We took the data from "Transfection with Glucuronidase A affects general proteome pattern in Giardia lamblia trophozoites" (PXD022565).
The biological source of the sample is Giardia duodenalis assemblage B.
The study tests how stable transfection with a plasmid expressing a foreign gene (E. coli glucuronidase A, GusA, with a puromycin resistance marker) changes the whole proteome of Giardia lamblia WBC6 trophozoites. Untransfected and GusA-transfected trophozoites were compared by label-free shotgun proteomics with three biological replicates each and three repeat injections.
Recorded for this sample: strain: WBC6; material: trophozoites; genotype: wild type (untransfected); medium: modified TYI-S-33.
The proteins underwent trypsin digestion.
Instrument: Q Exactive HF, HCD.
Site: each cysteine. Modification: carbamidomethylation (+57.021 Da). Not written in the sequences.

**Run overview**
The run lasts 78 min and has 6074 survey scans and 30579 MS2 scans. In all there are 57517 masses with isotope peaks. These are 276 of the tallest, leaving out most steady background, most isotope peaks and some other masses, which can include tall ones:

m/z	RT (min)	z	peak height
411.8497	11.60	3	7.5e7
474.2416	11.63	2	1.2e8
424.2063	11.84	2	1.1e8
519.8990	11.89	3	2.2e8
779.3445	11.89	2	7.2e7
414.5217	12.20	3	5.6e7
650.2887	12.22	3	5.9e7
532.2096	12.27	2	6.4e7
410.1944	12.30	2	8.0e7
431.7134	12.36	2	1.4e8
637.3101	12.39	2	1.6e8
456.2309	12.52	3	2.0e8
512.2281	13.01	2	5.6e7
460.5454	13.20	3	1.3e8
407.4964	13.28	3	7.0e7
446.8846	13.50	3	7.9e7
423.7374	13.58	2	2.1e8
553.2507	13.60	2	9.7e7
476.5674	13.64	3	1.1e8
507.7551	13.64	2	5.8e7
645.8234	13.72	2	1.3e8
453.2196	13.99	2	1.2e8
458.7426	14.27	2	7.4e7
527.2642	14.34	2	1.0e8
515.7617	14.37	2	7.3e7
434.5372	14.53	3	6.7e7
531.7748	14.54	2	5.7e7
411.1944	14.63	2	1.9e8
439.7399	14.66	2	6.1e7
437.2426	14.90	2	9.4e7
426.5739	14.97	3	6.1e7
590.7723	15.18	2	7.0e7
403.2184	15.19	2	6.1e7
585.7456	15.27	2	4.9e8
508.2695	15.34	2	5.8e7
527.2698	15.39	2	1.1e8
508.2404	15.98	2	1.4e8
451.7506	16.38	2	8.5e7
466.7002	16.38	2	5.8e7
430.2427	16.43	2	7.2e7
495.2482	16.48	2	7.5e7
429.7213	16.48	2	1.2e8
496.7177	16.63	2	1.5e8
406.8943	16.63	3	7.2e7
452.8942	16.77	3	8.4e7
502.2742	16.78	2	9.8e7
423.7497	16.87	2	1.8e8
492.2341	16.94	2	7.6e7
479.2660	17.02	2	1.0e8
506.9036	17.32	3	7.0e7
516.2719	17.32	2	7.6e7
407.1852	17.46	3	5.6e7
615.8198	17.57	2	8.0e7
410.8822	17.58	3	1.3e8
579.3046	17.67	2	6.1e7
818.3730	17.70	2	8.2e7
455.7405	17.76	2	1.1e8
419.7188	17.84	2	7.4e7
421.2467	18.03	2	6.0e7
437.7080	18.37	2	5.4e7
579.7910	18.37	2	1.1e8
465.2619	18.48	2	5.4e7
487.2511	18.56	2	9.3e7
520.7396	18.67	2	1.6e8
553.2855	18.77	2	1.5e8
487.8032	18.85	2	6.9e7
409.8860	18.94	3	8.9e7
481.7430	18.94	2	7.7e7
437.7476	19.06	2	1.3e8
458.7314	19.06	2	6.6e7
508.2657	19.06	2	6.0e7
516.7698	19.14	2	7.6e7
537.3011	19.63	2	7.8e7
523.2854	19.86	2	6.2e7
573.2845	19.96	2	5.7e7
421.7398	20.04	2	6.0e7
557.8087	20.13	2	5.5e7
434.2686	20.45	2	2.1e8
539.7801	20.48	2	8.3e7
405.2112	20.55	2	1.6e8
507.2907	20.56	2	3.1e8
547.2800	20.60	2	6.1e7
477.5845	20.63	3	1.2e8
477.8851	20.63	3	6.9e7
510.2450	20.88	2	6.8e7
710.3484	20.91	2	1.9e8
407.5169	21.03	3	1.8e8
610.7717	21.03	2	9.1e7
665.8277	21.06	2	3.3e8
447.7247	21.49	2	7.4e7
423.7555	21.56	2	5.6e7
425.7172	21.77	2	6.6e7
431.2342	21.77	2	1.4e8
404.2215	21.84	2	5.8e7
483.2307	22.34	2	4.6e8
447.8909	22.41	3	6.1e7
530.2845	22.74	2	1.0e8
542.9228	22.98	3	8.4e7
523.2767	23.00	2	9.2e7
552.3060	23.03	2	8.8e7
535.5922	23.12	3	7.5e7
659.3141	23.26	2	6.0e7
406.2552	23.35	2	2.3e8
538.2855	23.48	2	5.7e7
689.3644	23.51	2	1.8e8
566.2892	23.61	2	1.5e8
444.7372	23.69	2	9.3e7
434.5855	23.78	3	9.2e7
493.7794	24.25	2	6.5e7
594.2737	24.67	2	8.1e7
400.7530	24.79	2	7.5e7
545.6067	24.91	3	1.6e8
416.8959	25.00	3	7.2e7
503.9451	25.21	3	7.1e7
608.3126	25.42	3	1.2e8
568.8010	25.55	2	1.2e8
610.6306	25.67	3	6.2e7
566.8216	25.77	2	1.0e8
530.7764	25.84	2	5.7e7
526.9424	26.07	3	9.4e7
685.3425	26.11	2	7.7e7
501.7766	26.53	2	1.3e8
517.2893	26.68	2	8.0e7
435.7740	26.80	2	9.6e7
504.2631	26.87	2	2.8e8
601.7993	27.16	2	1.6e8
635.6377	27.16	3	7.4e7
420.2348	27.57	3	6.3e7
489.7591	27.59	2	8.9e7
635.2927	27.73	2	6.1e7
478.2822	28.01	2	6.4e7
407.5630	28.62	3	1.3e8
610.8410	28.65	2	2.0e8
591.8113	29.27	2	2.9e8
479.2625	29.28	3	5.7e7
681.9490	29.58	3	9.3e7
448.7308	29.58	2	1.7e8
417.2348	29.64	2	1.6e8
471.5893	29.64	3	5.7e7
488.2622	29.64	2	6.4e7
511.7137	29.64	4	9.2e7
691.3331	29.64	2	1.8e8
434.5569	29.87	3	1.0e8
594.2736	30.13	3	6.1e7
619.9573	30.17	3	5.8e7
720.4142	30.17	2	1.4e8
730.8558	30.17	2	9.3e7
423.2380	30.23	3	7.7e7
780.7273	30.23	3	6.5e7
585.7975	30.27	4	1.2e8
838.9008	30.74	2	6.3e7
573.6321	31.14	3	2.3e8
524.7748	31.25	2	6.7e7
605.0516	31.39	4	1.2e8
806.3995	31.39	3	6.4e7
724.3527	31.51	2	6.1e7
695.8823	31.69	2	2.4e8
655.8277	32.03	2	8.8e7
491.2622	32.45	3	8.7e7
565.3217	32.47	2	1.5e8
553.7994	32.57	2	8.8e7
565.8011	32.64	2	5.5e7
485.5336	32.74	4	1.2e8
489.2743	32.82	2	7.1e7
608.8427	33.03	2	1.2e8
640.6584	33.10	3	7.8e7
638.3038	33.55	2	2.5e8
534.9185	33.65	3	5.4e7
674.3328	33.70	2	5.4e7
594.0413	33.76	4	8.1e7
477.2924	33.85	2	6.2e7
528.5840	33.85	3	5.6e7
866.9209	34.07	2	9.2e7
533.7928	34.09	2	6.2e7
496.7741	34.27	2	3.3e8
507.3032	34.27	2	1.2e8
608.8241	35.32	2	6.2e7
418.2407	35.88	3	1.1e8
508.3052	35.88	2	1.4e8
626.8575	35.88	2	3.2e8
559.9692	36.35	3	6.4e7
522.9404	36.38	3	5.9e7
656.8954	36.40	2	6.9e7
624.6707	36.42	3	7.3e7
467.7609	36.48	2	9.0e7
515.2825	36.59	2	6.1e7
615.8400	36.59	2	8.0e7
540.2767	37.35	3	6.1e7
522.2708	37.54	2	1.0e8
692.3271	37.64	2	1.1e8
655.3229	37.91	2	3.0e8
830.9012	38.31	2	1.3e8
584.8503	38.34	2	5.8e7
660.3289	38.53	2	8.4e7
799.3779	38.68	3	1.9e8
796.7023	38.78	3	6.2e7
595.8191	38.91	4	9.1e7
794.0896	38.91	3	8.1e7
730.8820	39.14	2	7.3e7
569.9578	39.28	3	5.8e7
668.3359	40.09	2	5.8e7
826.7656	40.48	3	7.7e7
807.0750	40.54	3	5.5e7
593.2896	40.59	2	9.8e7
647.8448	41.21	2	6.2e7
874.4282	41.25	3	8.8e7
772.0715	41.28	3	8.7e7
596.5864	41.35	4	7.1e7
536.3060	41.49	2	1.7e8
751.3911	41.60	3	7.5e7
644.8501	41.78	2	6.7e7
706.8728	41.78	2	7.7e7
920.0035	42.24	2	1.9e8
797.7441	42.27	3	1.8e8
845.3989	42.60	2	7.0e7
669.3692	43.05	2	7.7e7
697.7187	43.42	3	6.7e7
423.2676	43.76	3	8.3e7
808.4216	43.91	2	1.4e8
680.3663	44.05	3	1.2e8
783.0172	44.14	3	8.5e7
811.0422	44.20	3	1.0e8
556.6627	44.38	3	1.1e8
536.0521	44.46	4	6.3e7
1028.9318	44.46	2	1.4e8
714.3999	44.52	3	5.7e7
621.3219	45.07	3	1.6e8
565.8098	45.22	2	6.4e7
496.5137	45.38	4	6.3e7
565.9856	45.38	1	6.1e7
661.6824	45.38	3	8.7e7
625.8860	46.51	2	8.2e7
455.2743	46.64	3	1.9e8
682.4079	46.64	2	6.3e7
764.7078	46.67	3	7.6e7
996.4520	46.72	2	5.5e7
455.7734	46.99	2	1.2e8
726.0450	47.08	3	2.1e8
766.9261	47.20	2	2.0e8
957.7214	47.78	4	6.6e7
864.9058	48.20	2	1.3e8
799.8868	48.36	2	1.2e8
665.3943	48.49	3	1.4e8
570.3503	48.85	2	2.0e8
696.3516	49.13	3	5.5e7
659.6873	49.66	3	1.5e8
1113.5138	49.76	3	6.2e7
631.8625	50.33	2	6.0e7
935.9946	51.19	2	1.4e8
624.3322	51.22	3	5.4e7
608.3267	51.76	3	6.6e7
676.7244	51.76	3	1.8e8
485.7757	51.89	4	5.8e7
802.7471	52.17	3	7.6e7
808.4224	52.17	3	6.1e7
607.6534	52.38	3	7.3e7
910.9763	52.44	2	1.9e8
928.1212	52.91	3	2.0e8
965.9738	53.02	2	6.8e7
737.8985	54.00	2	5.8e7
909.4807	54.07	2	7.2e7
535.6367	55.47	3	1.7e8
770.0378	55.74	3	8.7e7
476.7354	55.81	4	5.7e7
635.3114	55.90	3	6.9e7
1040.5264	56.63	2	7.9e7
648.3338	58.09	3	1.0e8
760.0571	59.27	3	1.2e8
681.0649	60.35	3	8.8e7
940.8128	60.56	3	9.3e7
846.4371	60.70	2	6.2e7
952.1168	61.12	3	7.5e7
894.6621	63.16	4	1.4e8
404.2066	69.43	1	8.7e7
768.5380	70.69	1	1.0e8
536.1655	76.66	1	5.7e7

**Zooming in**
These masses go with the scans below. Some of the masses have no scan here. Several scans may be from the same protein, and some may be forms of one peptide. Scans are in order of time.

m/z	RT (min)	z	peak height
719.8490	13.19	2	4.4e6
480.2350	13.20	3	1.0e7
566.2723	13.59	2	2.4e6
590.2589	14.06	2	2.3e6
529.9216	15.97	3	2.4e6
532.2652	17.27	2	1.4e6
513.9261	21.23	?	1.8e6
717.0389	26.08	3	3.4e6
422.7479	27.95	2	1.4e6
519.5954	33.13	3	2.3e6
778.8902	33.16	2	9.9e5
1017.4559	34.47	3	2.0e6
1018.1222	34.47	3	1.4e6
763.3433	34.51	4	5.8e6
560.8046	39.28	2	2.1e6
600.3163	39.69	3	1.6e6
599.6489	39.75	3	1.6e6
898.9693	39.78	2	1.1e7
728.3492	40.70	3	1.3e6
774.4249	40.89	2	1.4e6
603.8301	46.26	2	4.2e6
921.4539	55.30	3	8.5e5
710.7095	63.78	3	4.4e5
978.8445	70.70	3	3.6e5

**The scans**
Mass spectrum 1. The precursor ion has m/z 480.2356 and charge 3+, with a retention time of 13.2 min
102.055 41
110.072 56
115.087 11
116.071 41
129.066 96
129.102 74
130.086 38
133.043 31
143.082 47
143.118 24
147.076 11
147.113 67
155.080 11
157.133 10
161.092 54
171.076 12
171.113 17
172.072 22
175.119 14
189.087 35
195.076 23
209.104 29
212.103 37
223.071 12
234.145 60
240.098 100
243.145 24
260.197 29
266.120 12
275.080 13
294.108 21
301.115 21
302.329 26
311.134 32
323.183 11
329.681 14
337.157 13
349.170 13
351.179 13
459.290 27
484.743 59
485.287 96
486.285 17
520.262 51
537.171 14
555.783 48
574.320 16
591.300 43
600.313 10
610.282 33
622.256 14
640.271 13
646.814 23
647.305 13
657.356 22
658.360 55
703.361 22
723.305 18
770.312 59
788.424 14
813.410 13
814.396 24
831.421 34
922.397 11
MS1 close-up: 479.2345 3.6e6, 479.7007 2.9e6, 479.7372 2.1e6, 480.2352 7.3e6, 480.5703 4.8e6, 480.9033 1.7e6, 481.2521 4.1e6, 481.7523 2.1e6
Proposed peptides: {"EQAAAHQEDAQLK": 0.99}
Ion assignments: 102.06: a1+, 110.07: Imm-H, 129.10: y1-H2O+, 130.09: y1-NH3+, 147.11: y1+, 240.10: b2-H2O+, 260.20: y2+, 311.13: b3-H2O+, 351.18: AAAH internal, 459.29: y4+, 484.74: y8++, 520.26: y9++, 555.78: y10++, 574.32: y5+, 591.30: y11++, 646.81: y12-NH3++, 703.36: y6+, 813.41: y7-H2O+, 814.40: y7-NH3+, 831.42: y7+

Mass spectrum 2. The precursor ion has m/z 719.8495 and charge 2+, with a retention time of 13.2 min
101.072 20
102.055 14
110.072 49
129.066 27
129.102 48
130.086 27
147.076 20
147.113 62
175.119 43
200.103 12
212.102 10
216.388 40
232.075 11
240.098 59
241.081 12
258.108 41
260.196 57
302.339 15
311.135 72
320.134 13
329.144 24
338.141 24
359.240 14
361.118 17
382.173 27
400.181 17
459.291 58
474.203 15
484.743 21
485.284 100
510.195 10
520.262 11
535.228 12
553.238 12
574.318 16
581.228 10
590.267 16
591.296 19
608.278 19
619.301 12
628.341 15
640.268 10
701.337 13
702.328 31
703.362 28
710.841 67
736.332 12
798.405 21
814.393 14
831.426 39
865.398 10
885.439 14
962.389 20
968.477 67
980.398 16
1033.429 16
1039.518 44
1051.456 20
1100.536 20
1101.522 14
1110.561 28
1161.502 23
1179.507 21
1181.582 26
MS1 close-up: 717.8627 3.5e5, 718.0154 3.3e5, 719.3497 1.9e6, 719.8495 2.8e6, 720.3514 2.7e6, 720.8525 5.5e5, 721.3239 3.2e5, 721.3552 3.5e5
The same neutral mass as scan 1, in a different charge state and at about the same time. Shared peaks include scan 1's y2+, y4+, y5+, y6+, y7+, y8++, y9++ and y11++.
Proposed peptides: {"EQAAAHQEDAQLK": 0.99}
Ion assignments: 101.07: Imm-Q, 102.06: a1+, 110.07: Imm-H, 129.10: y1-H2O+, 130.09: y1-NH3+, 147.11: y1+, 200.10: QA internal, 240.10: b2-H2O+, 241.08: b2-NH3+, 258.11: b2+, 260.20: y2+, 311.14: b3-H2O+, 329.14: b3+, 382.17: b4-H2O+, 400.18: b4+, 459.29: y4+, 484.74: y8++, 510.20: HQED internal, 520.26: y9++, 574.32: y5+, 590.27: b6-H2O+, 591.30: y11++, 608.28: b6+, 703.36: y6+, 710.84: p-H2O++, 736.33: b7+, 814.39: y7-NH3+, 831.43: y7+, 962.39: b9-H2O+, 968.48: y8+, 980.40: b9+, 1033.43: b10-H2O+, 1039.52: y9+, 1051.46: b10+, 1110.56: y10+, 1161.50: b11-H2O+, 1179.51: b11+, 1181.58: y11+

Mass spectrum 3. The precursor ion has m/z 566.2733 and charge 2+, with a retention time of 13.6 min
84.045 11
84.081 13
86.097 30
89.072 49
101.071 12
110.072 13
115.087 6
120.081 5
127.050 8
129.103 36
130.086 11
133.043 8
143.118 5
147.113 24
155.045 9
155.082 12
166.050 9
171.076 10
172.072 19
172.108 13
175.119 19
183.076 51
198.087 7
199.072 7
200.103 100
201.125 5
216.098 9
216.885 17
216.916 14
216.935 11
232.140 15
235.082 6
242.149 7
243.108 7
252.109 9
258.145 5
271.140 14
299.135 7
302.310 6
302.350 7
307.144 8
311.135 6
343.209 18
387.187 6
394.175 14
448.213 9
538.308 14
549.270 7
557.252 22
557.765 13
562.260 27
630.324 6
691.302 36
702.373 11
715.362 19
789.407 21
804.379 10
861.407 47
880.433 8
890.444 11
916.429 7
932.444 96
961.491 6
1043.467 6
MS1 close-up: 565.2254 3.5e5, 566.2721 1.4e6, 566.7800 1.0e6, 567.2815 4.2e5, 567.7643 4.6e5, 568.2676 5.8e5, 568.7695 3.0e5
Proposed peptides: {"AQAGLENSEGR": 0.99}
Ion assignments: 84.05: Imm-E-H2O, 86.10: Imm-L/I, 101.07: Imm-Q, 172.11: a2+, 175.12: y1+, 183.08: b2-NH3+, 200.10: b2+, 232.14: y2+, 242.15: AGL internal, 271.14: b3+, 311.14: b4-NH3+, 448.21: y4+, 557.77: p-NH3++, 562.26: y5+, 691.30: y6+, 804.38: y7+, 861.41: y8+, 932.44: y9+, 1043.47: y10-NH3+

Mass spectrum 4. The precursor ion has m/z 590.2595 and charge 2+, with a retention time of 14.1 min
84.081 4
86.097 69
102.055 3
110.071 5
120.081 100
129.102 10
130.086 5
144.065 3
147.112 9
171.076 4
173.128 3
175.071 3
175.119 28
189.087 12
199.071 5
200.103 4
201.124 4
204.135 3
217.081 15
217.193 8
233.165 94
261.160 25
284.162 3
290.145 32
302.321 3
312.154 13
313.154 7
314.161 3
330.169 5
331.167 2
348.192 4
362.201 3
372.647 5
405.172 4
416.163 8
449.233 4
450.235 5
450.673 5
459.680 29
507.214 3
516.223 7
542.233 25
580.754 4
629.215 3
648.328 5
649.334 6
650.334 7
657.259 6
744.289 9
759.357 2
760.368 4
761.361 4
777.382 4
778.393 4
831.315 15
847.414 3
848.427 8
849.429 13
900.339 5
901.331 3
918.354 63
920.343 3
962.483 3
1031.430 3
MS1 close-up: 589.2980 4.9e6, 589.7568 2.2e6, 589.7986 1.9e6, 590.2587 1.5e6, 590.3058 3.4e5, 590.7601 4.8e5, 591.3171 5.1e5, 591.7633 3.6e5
Proposed peptides: {"FLSSSDHDDR picked at isotope +1": 0.99}
Ion assignments: 86.10: Imm-L/I, 110.07: Imm-H, 120.08: Imm-F, 173.13: LS-CO internal, 175.07: SS internal, 175.12: y1+, 201.12: LS internal, 233.17: a2+, 261.16: b2+, 290.15: y2+, 348.19: b3+, 372.65: y6++, 405.17: y3+, 416.16: y7++, 450.67: y8-H2O++, 459.68: y8++, 507.21: y9-H2O++, 516.22: y9++, 542.23: y4+, 580.75: p-H2O++, 657.26: y5+, 744.29: y6+, 831.32: y7+, 900.34: y8-H2O+, 901.33: y8-NH3+, 918.35: y8+, 1031.43: y9+

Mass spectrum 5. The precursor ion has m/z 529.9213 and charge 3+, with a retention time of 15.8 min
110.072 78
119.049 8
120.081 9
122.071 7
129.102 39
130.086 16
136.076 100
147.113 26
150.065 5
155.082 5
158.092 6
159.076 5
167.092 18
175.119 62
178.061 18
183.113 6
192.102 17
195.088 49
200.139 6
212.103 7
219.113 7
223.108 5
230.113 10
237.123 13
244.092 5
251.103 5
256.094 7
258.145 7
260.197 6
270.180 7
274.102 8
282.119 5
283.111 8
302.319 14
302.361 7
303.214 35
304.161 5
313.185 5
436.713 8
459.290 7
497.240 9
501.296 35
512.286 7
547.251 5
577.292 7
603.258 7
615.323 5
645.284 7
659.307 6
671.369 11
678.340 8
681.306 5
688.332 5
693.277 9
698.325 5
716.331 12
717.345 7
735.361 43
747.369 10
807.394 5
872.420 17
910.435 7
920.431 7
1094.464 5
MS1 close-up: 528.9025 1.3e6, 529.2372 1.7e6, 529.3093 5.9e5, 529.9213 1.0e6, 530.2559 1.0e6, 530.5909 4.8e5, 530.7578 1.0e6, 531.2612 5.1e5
Proposed peptides: {"GHSASYLHGTSSVER": 0.99}
Ion assignments: 110.07: Imm-H, 136.08: Imm-Y, 158.09: y1-NH3+, 159.08: SA internal, 167.09: a2+, 175.12: y1+, 195.09: b2+, 223.11: SY-CO internal, 237.12: y4-NH3++, 251.10: SY internal, 282.12: b3+, 304.16: y2+, 436.71: y8++, 577.29: y5+, 678.34: y6+, 688.33: y13-H2O++, 698.33: b7-H2O+, 716.33: b7+, 717.35: y7-H2O+, 735.36: y7+, 872.42: y8+

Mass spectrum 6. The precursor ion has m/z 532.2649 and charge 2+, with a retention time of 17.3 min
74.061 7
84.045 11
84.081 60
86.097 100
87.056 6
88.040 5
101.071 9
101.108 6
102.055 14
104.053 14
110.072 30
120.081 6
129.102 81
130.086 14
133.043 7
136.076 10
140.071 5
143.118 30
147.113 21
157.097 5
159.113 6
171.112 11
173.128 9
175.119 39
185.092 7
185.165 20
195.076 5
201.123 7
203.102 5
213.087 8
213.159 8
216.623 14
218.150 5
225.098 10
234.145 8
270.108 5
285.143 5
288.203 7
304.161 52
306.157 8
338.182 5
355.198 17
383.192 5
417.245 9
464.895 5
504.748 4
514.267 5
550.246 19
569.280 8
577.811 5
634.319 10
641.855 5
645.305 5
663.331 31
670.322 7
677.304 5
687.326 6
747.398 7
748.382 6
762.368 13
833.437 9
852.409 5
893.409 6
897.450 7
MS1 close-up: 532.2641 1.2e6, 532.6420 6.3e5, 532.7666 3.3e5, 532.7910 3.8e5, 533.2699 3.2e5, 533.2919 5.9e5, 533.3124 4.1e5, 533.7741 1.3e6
Proposed peptides: {"ETGILSNDSK": 0.99}
Ion assignments: 74.06: Imm-T, 84.05: Imm-E-H2O, 84.08: Imm-K-NH3, 86.10: Imm-L/I, 87.06: Imm-N, 88.04: Imm-D, 101.11: Imm-K, 102.06: a1+, 129.10: y1-H2O+, 130.09: y1-NH3+, 147.11: y1+, 203.10: a2+, 213.09: b2-H2O+, 234.15: y2+, 270.11: b3-H2O+, 383.19: b4-H2O+, 550.25: y5+, 663.33: y6+, 833.44: y8+

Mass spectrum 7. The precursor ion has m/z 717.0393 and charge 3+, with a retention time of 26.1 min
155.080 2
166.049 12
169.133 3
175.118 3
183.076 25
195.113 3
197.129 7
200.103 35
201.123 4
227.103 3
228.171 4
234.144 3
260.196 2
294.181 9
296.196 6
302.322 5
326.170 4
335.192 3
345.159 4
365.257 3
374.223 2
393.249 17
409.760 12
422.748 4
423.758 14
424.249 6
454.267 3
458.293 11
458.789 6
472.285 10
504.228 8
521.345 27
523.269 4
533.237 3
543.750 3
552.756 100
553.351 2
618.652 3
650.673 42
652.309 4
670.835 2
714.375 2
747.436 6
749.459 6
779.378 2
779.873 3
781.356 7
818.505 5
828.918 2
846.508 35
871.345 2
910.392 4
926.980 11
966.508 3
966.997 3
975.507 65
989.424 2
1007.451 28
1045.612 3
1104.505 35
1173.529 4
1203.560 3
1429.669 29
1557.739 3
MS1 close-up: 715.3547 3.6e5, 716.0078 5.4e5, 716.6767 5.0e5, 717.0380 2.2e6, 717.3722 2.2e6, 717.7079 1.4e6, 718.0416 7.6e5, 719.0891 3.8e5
Proposed peptides: {"AQPPVVKPEVPPEEETSTSK": 0.99}
Ion assignments: 169.13: PV-CO internal, 183.08: b2-NH3+, 195.11: PP internal, 197.13: PV internal, 200.10: b2+, 227.10: PE internal, 228.17: VK internal, 234.14: y2+, 294.18: PPV internal, 296.20: PVV internal, 326.17: PEV internal, 335.19: y3+, 393.25: PPVV internal, 454.27: VKPE internal, 504.23: y9++, 521.35: PPVVK internal, 523.27: y5+, 543.75: y10-H2O++, 552.76: y10++, 650.67: y18+++, 652.31: y6+, 779.38: y14++, 779.87: y14++ iso1, 781.36: y7+, 828.92: y15++, 910.39: y8+, 926.98: y17++, 966.51: y18-H2O++, 967.00: y18-NH3++, 975.51: y18++, 1007.45: y9+, 1045.61: b10+, 1104.51: y10+, 1203.56: y11+, 1429.67: y13+

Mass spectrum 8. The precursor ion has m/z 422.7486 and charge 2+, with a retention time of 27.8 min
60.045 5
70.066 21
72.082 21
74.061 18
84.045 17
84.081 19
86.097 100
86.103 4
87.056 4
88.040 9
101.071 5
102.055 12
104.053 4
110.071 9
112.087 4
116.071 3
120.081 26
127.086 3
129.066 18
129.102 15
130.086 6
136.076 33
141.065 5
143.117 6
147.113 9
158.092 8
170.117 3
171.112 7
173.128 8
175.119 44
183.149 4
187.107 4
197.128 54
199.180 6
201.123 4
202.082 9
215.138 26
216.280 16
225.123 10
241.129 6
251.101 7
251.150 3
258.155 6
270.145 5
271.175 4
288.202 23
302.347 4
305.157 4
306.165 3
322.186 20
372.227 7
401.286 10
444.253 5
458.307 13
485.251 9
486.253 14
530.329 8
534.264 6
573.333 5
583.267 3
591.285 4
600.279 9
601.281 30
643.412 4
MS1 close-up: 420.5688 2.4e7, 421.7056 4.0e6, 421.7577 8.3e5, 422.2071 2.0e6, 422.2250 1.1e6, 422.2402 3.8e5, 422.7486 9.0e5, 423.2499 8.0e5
Proposed peptides: {"SNIELLR": 0.99}
Ion assignments: 60.05: a1+, 84.05: Imm-E-H2O, 86.10: Imm-L/I, 87.06: Imm-N, 102.06: Imm-E, 112.09: Imm-R-NH3, 158.09: y1-NH3+, 175.12: y1+, 202.08: b2+, 271.18: y2-NH3+, 288.20: y2+, 401.29: y3+, 530.33: y4+, 643.41: y5+
Probable second peptide in the scan: TRFEGTDGLLR (3+), giving 258.16: b2+, 458.31: y4+, 534.26: b4+, 573.33: y5+, 591.29: b5+

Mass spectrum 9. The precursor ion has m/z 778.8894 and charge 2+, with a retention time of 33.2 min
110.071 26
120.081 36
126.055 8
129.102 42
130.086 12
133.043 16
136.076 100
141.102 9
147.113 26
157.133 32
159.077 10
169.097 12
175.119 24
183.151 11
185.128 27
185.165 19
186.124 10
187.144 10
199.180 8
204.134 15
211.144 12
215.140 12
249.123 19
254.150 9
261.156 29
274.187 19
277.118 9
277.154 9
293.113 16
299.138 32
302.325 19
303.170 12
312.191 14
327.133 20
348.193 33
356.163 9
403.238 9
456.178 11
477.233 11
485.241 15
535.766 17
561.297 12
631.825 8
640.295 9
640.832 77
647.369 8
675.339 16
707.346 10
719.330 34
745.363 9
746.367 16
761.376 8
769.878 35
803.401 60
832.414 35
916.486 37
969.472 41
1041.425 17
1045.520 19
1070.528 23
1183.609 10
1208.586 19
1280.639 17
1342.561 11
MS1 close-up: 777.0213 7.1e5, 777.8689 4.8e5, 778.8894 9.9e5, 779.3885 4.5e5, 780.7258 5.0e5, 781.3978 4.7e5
Proposed peptides: {"EFPLTHISNDEVR": 0.99}
Ion assignments: 110.07: Imm-H, 120.08: Imm-F, 175.12: y1+, 249.12: a2+, 274.19: y2+, 277.12: b2+, 312.19: PLT internal, 356.16: b3-H2O+, 485.24: y8++, 535.77: y9++, 631.83: y11-H2O++, 640.83: y11++, 707.35: b6-H2O+, 719.33: y6+, 769.88: p-H2O++, 832.41: y7+, 969.47: y8+, 1070.53: y9+, 1183.61: y10+

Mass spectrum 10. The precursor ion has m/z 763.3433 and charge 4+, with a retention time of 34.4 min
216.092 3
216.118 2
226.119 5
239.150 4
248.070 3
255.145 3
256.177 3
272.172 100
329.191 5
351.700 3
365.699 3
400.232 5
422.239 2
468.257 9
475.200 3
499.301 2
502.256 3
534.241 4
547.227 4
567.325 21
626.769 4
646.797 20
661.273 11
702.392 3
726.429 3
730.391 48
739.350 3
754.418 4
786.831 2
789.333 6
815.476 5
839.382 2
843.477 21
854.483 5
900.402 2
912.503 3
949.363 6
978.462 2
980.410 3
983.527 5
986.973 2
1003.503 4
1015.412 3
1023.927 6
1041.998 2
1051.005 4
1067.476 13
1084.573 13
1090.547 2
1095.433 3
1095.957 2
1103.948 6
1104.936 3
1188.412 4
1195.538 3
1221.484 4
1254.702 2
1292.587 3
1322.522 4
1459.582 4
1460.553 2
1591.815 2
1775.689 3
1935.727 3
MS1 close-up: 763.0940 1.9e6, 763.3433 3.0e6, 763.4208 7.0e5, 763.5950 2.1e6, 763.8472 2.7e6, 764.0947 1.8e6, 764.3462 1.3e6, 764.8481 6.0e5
Proposed peptides: {"VRPDVYICSCNLIHTGSQCQNCDPR picked at isotope +1": 0.99}
Ion assignments: 226.12: b4-NH3++, 239.15: b2-NH3+, 248.07: CS internal, 255.15: y2-NH3+, 256.18: b2+, 272.17: y2+, 365.70: b6++, 422.24: b7++, 468.26: b4+, 475.20: SCNL internal, 502.26: b8++, 547.23: y4+, 567.33: b5+, 661.27: y5+, 702.39: a6+, 730.39: b6+, 739.35: b12++, 786.83: y13++, 789.33: y6+, 815.48: a7+, 843.48: b7+, 900.40: y15++, 949.36: y7+, 978.46: b17-NH3++, 980.41: y16++, 986.97: b17++, 1003.50: b8+, 1015.41: y17-NH3++, 1023.93: y17++, 1042.00: b18-H2O++, 1051.01: b18++, 1090.55: b9+, 1095.43: y18-NH3++, 1103.95: y18++, 1221.48: y10+, 1322.52: y11+, 1459.58: y12+

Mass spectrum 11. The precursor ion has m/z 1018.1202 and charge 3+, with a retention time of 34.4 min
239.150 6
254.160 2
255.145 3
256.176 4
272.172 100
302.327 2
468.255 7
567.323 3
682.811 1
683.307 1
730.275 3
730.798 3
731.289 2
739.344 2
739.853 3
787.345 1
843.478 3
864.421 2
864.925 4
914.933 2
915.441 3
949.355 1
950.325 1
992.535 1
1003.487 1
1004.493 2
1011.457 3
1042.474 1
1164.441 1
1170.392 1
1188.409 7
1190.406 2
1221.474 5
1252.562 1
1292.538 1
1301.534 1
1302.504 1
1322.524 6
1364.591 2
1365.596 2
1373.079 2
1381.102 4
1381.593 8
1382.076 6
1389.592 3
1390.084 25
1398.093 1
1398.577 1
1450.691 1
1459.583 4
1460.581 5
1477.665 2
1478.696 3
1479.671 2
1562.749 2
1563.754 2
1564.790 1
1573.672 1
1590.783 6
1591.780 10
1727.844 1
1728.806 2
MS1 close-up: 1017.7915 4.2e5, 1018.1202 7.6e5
Proposed peptides: {"VRPDVYICSCN(+0.98)LIHTGSQCQNCDPR picked at isotope +2": 0.55, "VRPDVYICSCNLIHTGSQCQNCDPR picked at isotope +3": 0.30}
Deamidation and a 13C precursor both add about 1 Da.
Ion assignments under the best match: 239.15: b2-NH3+, 254.16: y2-H2O+, 255.15: y2-NH3+, 256.18: b2+, 272.17: y2+, 468.26: b4+, 567.32: b5+, 683.31: b11++, 739.85: b12++, 843.48: b7+, 864.93: b14++, 915.44: b15++, 949.36: y7+, 1003.49: b8+, 1004.49: b8+ iso1, 1011.46: p-H2O+++, 1042.47: b18-H2O++, 1164.44: y9+, 1221.47: y10+, 1252.56: b21++, 1322.52: y11+, 1365.60: b11+, 1381.10: b23-H2O++, 1381.59: b23-NH3++, 1389.59: y23-NH3++, 1390.08: b23++, 1398.09: y23++, 1450.69: a12+, 1459.58: y12+, 1460.58: y12+ iso1, 1478.70: b12+, 1591.78: b13+, 1728.81: b14+

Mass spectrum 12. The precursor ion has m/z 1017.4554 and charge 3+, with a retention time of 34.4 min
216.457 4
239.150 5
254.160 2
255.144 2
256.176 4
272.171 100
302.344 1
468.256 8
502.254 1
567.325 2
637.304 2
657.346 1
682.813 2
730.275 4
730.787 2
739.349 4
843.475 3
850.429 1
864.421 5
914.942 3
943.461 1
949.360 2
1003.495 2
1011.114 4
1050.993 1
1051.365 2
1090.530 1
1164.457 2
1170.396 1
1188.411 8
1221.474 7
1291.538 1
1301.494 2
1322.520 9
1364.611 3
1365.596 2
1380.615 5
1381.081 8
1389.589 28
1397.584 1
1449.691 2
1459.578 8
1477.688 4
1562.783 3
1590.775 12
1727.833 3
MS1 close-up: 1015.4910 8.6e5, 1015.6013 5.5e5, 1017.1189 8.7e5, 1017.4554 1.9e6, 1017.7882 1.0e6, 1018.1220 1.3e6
Proposed peptides: {"VRPDVYICSCNLIHTGSQCQNCDPR picked at isotope +1": 0.99}
Ion assignments: 239.15: b2-NH3+, 254.16: y2-H2O+, 255.14: y2-NH3+, 256.18: b2+, 272.17: y2+, 468.26: b4+, 502.25: b8++, 567.33: b5+, 682.81: b11++, 739.35: b12++, 843.48: b7+, 864.42: b14++, 914.94: b15++, 943.46: b16++, 949.36: y7+, 1003.50: b8+, 1011.11: p-H2O+++, 1050.99: b18++, 1090.53: b9+, 1164.46: y9+, 1221.47: y10+, 1291.54: y21++, 1322.52: y11+, 1364.61: b11+, 1381.08: b23-NH3++, 1389.59: b23++, 1397.58: y23++, 1449.69: a12+, 1459.58: y12+, 1477.69: b12+, 1562.78: a13+, 1590.78: b13+, 1727.83: b14+

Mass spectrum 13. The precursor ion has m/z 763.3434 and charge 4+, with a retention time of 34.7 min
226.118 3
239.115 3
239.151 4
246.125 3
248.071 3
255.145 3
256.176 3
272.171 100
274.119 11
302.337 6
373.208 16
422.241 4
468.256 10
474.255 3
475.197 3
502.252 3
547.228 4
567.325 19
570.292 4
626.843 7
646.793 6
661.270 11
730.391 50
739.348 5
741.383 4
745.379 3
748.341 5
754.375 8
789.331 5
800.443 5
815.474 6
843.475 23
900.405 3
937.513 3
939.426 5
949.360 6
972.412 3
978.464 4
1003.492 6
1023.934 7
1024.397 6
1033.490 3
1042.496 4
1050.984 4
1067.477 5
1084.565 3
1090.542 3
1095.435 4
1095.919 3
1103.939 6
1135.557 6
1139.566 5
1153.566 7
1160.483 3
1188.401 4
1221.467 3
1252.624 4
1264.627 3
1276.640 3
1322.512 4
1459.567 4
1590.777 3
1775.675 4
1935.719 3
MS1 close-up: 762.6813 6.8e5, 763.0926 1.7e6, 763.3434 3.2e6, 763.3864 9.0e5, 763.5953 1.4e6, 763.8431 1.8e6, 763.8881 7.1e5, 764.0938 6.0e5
Proposed peptides: {"VRPDVYICSCNLIHTGSQCQNCDPR picked at isotope +1": 0.99}
Ion assignments: 226.12: b4-NH3++, 239.12: HT internal, 239.15: b2-NH3+, 248.07: CS internal, 255.15: y2-NH3+, 256.18: b2+, 272.17: y2+, 274.12: y4++, 422.24: b7++, 468.26: b4+, 475.20: SCNL internal, 502.25: b8++, 547.23: y4+, 567.33: b5+, 661.27: y5+, 730.39: b6+, 739.35: b12++, 789.33: y6+, 815.47: a7+, 843.48: b7+, 900.41: y15++, 949.36: y7+, 978.46: b17-NH3++, 1003.49: b8+, 1023.93: y17++, 1042.50: b18-NH3++, 1050.98: b18++, 1090.54: b9+, 1095.44: y18-NH3++, 1103.94: y18++, 1160.48: y19++, 1221.47: y10+, 1322.51: y11+, 1459.57: y12+, 1590.78: b13+

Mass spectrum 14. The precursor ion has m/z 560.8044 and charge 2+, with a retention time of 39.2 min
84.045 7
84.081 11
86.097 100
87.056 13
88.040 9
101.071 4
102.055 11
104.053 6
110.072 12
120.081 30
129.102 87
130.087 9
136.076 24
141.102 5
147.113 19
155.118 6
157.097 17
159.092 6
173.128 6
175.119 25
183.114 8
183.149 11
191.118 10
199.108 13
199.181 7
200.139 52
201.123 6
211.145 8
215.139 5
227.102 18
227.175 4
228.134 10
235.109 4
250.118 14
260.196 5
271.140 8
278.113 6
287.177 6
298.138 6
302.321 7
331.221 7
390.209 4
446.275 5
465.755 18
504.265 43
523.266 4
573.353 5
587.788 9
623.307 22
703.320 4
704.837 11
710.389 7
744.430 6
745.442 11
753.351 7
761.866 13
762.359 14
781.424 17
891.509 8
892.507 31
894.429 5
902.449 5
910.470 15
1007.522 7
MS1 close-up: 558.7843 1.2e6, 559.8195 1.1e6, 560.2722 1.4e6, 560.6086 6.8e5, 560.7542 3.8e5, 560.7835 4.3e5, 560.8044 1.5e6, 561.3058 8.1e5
Proposed peptides: {"LPEAYTWIK": 0.99}
Ion assignments: 84.05: Imm-E-H2O, 84.08: Imm-K-NH3, 86.10: Imm-L/I, 102.06: Imm-E, 129.10: y1-H2O+, 130.09: y1-NH3+, 136.08: Imm-Y, 147.11: y1+, 159.09: Imm-W, 183.15: a2+, 211.15: b2+, 260.20: y2+, 298.14: PEA internal, 446.28: y3+, 504.27: y8++, 710.39: y5+, 781.42: y6+, 910.47: y7+, 1007.52: y8+

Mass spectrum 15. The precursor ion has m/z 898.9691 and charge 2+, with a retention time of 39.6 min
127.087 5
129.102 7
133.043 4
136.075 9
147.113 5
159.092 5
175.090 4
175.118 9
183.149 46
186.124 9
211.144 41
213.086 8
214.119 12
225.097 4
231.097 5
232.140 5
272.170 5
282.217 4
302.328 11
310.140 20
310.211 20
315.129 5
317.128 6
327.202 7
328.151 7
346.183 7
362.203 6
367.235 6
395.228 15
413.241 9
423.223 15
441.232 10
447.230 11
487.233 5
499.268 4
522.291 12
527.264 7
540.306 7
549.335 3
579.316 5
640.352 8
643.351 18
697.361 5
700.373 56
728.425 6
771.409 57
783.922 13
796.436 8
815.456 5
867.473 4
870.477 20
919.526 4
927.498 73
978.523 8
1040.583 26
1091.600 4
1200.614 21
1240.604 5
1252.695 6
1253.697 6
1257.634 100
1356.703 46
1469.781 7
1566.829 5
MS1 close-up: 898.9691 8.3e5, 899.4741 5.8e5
Proposed peptides: {"ETPIVGCLGVAGPVTNGR": 0.99}
Ion assignments: 133.04: Imm-C(cam), 175.12: y1+, 183.15: PI-CO internal, 211.14: PI internal, 213.09: b2-H2O+, 231.10: b2+, 232.14: y2+, 310.14: b3-H2O+, 310.21: PIV internal, 317.13: VGC internal, 328.15: b3+, 346.18: y3+, 367.24: PIVG internal, 413.24: a4+, 423.22: b4-H2O+, 441.23: b4+, 447.23: y4+, 522.29: b5-H2O+, 527.26: PIVGC internal, 540.31: b5+, 579.32: b6-H2O+, 640.35: PIVGCL internal, 643.35: y6+, 700.37: y7+, 771.41: y8+, 783.92: y16++, 870.48: y9+, 927.50: y10+, 1040.58: y11+, 1200.61: y12+, 1240.60: y13-NH3+, 1257.63: y13+, 1356.70: y14+, 1469.78: y15+, 1566.83: y16+

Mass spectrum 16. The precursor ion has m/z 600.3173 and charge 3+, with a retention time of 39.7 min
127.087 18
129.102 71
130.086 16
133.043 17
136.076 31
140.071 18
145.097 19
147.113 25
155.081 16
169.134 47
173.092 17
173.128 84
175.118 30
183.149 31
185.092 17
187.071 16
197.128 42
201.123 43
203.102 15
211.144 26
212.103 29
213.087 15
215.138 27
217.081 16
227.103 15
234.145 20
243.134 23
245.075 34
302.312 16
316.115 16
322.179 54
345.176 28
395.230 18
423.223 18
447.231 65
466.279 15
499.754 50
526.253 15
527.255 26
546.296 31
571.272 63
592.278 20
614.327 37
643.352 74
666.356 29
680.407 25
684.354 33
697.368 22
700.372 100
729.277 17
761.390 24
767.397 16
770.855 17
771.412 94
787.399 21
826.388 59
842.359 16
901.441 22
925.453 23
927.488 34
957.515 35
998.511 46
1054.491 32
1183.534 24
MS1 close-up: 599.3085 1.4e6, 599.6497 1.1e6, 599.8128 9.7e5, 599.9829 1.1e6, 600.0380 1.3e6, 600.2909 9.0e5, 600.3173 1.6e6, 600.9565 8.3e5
Proposed peptides: {"ETPIVGCLGVAGPVTNGR picked at isotope +2": 0.90}
Ion assignments: 133.04: Imm-C(cam), 175.12: y1+, 203.10: a2+, 213.09: b2-H2O+, 322.18: y6++, 423.22: b4-H2O+, 447.23: y4+, 546.30: y5+, 643.35: y6+, 700.37: y7+, 771.41: y8+

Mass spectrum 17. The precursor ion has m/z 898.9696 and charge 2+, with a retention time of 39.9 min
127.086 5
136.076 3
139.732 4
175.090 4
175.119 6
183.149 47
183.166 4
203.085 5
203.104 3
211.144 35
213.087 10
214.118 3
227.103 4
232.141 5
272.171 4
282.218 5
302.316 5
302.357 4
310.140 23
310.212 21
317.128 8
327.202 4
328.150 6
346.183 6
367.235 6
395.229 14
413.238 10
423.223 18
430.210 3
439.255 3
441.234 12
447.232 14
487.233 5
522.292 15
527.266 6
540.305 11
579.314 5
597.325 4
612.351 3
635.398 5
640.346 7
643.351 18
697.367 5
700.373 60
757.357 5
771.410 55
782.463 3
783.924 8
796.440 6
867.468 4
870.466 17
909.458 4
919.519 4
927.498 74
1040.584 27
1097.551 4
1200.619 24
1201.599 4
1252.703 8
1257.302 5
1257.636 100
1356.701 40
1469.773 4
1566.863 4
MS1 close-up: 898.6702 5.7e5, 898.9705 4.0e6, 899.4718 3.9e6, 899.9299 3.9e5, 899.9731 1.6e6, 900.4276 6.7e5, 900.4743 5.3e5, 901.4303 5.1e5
The same precursor as scan 15 and at about the same time. Recurring here: scan 15's y10+, y11+, y12+, y13+, y14+, y15+, y16+ and y16++.
Proposed peptides: {"ETPIVGCLGVAGPVTNGR": 0.99}
Ion assignments: 175.12: y1+, 183.15: PI-CO internal, 203.10: a2+, 211.14: PI internal, 213.09: b2-H2O+, 232.14: y2+, 310.14: b3-H2O+, 310.21: PIV internal, 317.13: VGC internal, 328.15: b3+, 346.18: y3+, 367.24: PIVG internal, 413.24: a4+, 423.22: b4-H2O+, 430.21: y4-NH3+, 441.23: b4+, 447.23: y4+, 522.29: b5-H2O+, 527.27: PIVGC internal, 540.31: b5+, 579.31: b6-H2O+, 597.33: b6+, 640.35: PIVGCL internal, 643.35: y6+, 700.37: y7+, 757.36: b7+, 771.41: y8+, 783.92: y16++, 909.46: b9-H2O+, 927.50: y10+, 1040.58: y11+, 1097.55: b11+, 1200.62: y12+, 1257.64: y13+, 1356.70: y14+, 1469.77: y15+, 1566.86: y16+

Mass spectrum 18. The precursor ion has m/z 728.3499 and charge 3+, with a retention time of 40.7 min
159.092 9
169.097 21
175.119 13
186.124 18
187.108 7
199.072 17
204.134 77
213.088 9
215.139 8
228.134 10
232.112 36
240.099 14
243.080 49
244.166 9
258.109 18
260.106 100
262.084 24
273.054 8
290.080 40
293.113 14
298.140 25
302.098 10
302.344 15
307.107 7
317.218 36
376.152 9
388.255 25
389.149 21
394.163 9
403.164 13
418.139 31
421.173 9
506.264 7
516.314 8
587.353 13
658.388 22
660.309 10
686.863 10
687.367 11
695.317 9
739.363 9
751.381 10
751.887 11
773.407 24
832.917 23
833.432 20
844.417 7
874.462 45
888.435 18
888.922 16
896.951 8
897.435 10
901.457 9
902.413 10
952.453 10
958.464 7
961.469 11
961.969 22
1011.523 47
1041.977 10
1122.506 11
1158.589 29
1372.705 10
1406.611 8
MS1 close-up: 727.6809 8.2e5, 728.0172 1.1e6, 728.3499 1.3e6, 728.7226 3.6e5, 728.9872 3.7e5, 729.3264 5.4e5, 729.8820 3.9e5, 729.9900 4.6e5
Proposed peptides: {"VCEQYETLFHTDAAQALGK picked at isotope +2": 0.98}
Ion assignments: 186.12: y2-H2O+, 187.11: y2-NH3+, 204.13: y2+, 215.14: TL internal, 232.11: a2+, 240.10: EQ-H2O internal, 258.11: EQ internal, 260.11: b2+, 262.08: CE-CO internal, 290.08: CE internal, 293.11: YE internal, 317.22: y3+, 376.15: YET-H2O internal, 388.26: y4+, 389.15: b3+, 394.16: YET internal, 403.16: EQY-H2O internal, 418.14: CEQ internal, 421.17: EQY internal, 506.26: y10++, 516.31: y5+, 587.35: y6+, 658.39: y7+, 686.86: y13++, 687.37: y13++ iso1, 751.38: y14++, 751.89: y14++ iso1, 773.41: y8+, 832.92: y15++, 874.46: y9+, 888.44: y16-NH3++, 896.95: y16++, 952.45: y17-H2O++, 961.47: y17++, 961.97: y17++ iso1, 1011.52: y10+, 1158.59: y11+

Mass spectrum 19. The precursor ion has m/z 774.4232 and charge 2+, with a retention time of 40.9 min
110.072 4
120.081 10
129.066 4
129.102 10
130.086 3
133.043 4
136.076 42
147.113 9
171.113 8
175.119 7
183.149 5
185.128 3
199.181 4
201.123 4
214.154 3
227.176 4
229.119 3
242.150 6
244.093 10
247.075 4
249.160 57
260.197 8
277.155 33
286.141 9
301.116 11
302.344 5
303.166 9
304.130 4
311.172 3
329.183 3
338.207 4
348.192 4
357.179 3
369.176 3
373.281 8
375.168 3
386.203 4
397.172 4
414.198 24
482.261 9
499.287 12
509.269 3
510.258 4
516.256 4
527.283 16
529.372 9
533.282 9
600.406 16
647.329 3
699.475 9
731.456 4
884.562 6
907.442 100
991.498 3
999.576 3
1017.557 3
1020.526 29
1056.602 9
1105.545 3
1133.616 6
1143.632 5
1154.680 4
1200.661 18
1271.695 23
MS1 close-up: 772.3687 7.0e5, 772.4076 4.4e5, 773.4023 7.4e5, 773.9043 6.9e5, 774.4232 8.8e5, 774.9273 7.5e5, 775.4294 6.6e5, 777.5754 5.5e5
Proposed peptides: {"YLAGSGDNAVAGVLLK": 0.99}
Ion assignments: 129.07: AG internal, 129.10: y1-H2O+, 130.09: y1-NH3+, 136.08: Imm-Y, 147.11: y1+, 171.11: AV internal, 185.13: LA internal, 199.18: LL-CO internal, 227.18: LL internal, 242.15: LAG internal, 249.16: a2+, 260.20: y2+, 277.16: b2+, 301.12: DNA internal, 329.18: LAGS internal, 348.19: b3+, 373.28: y3+, 529.37: y5+, 600.41: y6+, 699.48: y7+, 884.56: y9+, 999.58: y10+, 1056.60: y11+, 1143.63: y12+, 1200.66: y13+, 1271.70: y14+

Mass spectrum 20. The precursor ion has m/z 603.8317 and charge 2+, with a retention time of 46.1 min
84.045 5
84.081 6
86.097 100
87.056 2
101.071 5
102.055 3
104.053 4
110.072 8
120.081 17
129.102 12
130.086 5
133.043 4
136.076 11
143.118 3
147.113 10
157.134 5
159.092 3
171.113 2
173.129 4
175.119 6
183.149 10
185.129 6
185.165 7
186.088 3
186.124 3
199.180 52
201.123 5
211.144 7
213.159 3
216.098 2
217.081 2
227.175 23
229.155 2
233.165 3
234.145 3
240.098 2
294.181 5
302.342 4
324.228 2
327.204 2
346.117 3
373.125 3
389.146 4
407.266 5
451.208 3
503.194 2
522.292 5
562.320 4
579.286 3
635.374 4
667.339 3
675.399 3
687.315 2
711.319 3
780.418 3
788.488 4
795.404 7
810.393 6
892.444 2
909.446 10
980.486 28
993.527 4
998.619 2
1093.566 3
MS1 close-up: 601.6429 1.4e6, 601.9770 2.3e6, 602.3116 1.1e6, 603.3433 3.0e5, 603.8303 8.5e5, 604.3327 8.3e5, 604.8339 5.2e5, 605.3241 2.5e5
Proposed peptides: {"LLANCLDLFK": 0.99}
Ion assignments: 84.08: Imm-K-NH3, 86.10: Imm-L/I, 87.06: Imm-N, 120.08: Imm-F, 129.10: y1-H2O+, 130.09: y1-NH3+, 133.04: Imm-C(cam), 147.11: y1+, 157.13: LA-CO internal, 185.13: LA internal, 186.09: AN internal, 199.18: a2+, 227.18: b2+, 294.18: y2+, 346.12: ANC internal, 389.15: CLD internal, 407.27: y3+, 503.19: NCLD internal, 522.29: y4+, 635.37: y5+, 795.40: y6+, 909.45: y7+, 980.49: y8+, 1093.57: y9+

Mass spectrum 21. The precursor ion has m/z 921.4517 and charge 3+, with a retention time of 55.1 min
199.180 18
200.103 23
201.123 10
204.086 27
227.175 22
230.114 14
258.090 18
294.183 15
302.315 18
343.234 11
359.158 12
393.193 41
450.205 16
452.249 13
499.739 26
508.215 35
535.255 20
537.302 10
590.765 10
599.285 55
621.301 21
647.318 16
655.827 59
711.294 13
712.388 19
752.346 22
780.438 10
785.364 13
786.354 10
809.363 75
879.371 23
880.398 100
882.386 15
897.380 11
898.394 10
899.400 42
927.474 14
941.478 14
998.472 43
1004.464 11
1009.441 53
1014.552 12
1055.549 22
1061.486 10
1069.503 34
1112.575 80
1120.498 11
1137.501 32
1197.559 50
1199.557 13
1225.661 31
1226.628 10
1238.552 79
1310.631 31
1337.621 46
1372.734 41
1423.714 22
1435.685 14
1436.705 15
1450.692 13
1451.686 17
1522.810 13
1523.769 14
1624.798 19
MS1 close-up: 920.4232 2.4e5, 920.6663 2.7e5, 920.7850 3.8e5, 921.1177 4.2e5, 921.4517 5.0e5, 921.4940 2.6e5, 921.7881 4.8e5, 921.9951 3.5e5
Proposed peptides: {"AIEHGNYNVAQLLVTQEAGMIDSMR picked at isotope +2": 0.99}
Ion assignments: 199.18: LL-CO internal, 200.10: AQ internal, 201.12: VT internal, 227.18: LL internal, 230.11: TQ internal, 359.16: TQE internal, 393.19: y3+, 450.21: b8++, 499.74: b9++, 508.22: y4+, 535.26: b10++, 590.77: b11-NH3++, 599.29: b11++, 621.30: y5+, 647.32: b12-NH3++, 655.83: b12++, 752.35: y6+, 785.36: b7+, 809.36: y7+, 880.40: y8+, 882.39: b8-NH3+, 899.40: b8+, 998.47: b9+, 1009.44: y9+, 1069.50: b10+, 1137.50: y10+, 1197.56: b11+, 1238.55: y11+, 1310.63: b12+, 1337.62: y12+, 1423.71: b13+, 1450.69: y13+, 1451.69: y13+ iso1, 1522.81: b14+

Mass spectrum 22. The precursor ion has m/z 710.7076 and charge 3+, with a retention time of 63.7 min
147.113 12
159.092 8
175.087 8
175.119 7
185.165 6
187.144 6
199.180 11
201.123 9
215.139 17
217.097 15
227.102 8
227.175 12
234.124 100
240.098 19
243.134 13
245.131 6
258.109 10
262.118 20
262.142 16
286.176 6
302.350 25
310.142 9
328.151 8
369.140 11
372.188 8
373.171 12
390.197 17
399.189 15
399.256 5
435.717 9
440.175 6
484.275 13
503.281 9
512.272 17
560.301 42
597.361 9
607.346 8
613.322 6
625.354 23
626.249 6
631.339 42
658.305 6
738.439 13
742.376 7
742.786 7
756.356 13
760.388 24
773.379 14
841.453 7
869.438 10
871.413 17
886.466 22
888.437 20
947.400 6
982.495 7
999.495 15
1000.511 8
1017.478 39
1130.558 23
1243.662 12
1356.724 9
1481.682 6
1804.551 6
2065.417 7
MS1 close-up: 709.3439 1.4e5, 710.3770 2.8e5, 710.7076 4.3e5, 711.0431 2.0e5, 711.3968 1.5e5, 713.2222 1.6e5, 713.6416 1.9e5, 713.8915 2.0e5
Proposed peptides: {"NFPETALLLIEQEAGLQDK picked at isotope +1": 0.90}
Ion assignments: 147.11: y1+, 199.18: LL-CO internal, 215.14: IE-CO internal, 227.10: PE internal, 227.18: LL internal, 234.12: a2+, 240.10: EQ-H2O internal, 243.13: IE internal, 258.11: EQ internal, 262.12: b2+, 262.14: y2+, 286.18: TAL internal, 310.14: PET-H2O internal, 328.15: PET internal, 372.19: y3-H2O+, 373.17: y3-NH3+, 390.20: y3+, 399.19: PETA internal, 435.72: y8-H2O++, 484.28: LIEQ internal, 503.28: y4+, 512.27: PETAL internal, 560.30: y5+, 613.32: y6-H2O+, 625.35: PETALL internal, 631.34: y6+, 742.38: y7-H2O+, 756.36: b7-NH3+, 760.39: y7+, 773.38: b7+, 869.44: b8-NH3+, 871.41: y8-NH3+, 886.47: b8+, 888.44: y8+, 1017.48: y9+, 1130.56: y10+, 1243.66: y11+, 1356.72: y12+

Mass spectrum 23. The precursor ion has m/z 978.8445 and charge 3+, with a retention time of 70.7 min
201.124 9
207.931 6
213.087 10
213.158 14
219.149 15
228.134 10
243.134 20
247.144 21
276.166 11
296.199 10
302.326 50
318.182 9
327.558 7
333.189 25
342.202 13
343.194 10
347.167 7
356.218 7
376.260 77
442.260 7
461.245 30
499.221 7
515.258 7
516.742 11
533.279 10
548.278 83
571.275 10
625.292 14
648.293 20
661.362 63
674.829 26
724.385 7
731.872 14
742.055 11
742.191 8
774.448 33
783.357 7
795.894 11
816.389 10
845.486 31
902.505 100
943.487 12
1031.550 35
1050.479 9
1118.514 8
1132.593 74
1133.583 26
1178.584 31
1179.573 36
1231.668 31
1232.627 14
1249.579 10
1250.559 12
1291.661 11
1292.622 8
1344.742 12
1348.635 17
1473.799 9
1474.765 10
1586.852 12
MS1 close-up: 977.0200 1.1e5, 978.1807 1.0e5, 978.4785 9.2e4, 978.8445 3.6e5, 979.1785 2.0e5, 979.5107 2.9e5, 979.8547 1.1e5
Proposed peptides: {"FVANTDPASFAQVIELVTEGAILSQGTR": 0.99}
Ion assignments: 201.12: VT internal, 213.09: DP internal, 213.16: VI internal, 219.15: a2+, 228.13: QV internal, 243.13: IE internal, 247.14: b2+, 276.17: y2+, 318.18: b3+, 333.19: y3+, 342.20: VIE internal, 356.22: IEL internal, 461.25: y4+, 515.26: b5-H2O+, 533.28: b5+, 548.28: y5+, 648.29: b6+, 661.36: y6+, 774.45: y7+, 816.39: b8+, 845.49: y8+, 902.51: y9+, 1031.55: y10+, 1050.48: b10+, 1132.59: y11+, 1231.67: y12+, 1249.58: b12+, 1344.74: y13+, 1348.64: b13+, 1473.80: y14+, 1586.85: y15+

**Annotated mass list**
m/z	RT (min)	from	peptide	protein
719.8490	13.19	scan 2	EQAAAHQEDAQLK	-
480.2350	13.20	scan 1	EQAAAHQEDAQLK	-
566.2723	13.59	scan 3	AQAGLENSEGR	Kinase/ NEK / Serine/threonine protein kinase (A0A132NQV2)
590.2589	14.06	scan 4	FLSSSDHDDR picked at isotope +1	-
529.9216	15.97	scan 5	GHSASYLHGTSSVER	-
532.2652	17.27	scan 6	ETGILSNDSK	Kinase/ NEK / Serine/threonine protein kinase (A0A132NQV2)
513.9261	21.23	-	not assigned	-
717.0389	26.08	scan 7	AQPPVVKPEVPPEEETSTSK	-
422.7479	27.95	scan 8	SNIELLR	-
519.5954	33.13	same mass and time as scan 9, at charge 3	EFPLTHISNDEVR	Kinase/ NEK / Serine/threonine protein kinase (A0A132NQV2)
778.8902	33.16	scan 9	EFPLTHISNDEVR	Kinase/ NEK / Serine/threonine protein kinase (A0A132NQV2)
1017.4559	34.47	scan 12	VRPDVYICSCNLIHTGSQCQNCDPR picked at isotope +1	-
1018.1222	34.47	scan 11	VRPDVYICSCN(+0.98)LIHTGSQCQNCDPR picked at isotope +2 (uncertain)	-
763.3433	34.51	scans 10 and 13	VRPDVYICSCNLIHTGSQCQNCDPR picked at isotope +1	-
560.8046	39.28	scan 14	LPEAYTWIK	Kinase/ NEK / Serine/threonine protein kinase (A0A132NQV2)
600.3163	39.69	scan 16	ETPIVGCLGVAGPVTNGR picked at isotope +2	-
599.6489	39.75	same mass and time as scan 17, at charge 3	ETPIVGCLGVAGPVTNGR	-
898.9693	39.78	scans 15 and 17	ETPIVGCLGVAGPVTNGR	-
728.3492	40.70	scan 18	VCEQYETLFHTDAAQALGK picked at isotope +2	-
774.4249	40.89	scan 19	YLAGSGDNAVAGVLLK	-
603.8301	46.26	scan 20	LLANCLDLFK	-
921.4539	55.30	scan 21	AIEHGNYNVAQLLVTQEAGMIDSMR picked at isotope +2	Kinase/ NEK / Serine/threonine protein kinase (A0A132NQV2)
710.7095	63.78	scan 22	NFPETALLLIEQEAGLQDK picked at isotope +1	-
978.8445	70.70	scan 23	FVANTDPASFAQVIELVTEGAILSQGTR	-

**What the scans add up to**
- Scans 3, 6, 9, 14 and 21: 5 peptides of Kinase/ NEK / Serine/threonine protein kinase (QR46_3527, A0A132NQV2). These scans cover residues 6-14, 40-52, 698-722, 807-816 and 1159-1169 of its 1418 residues.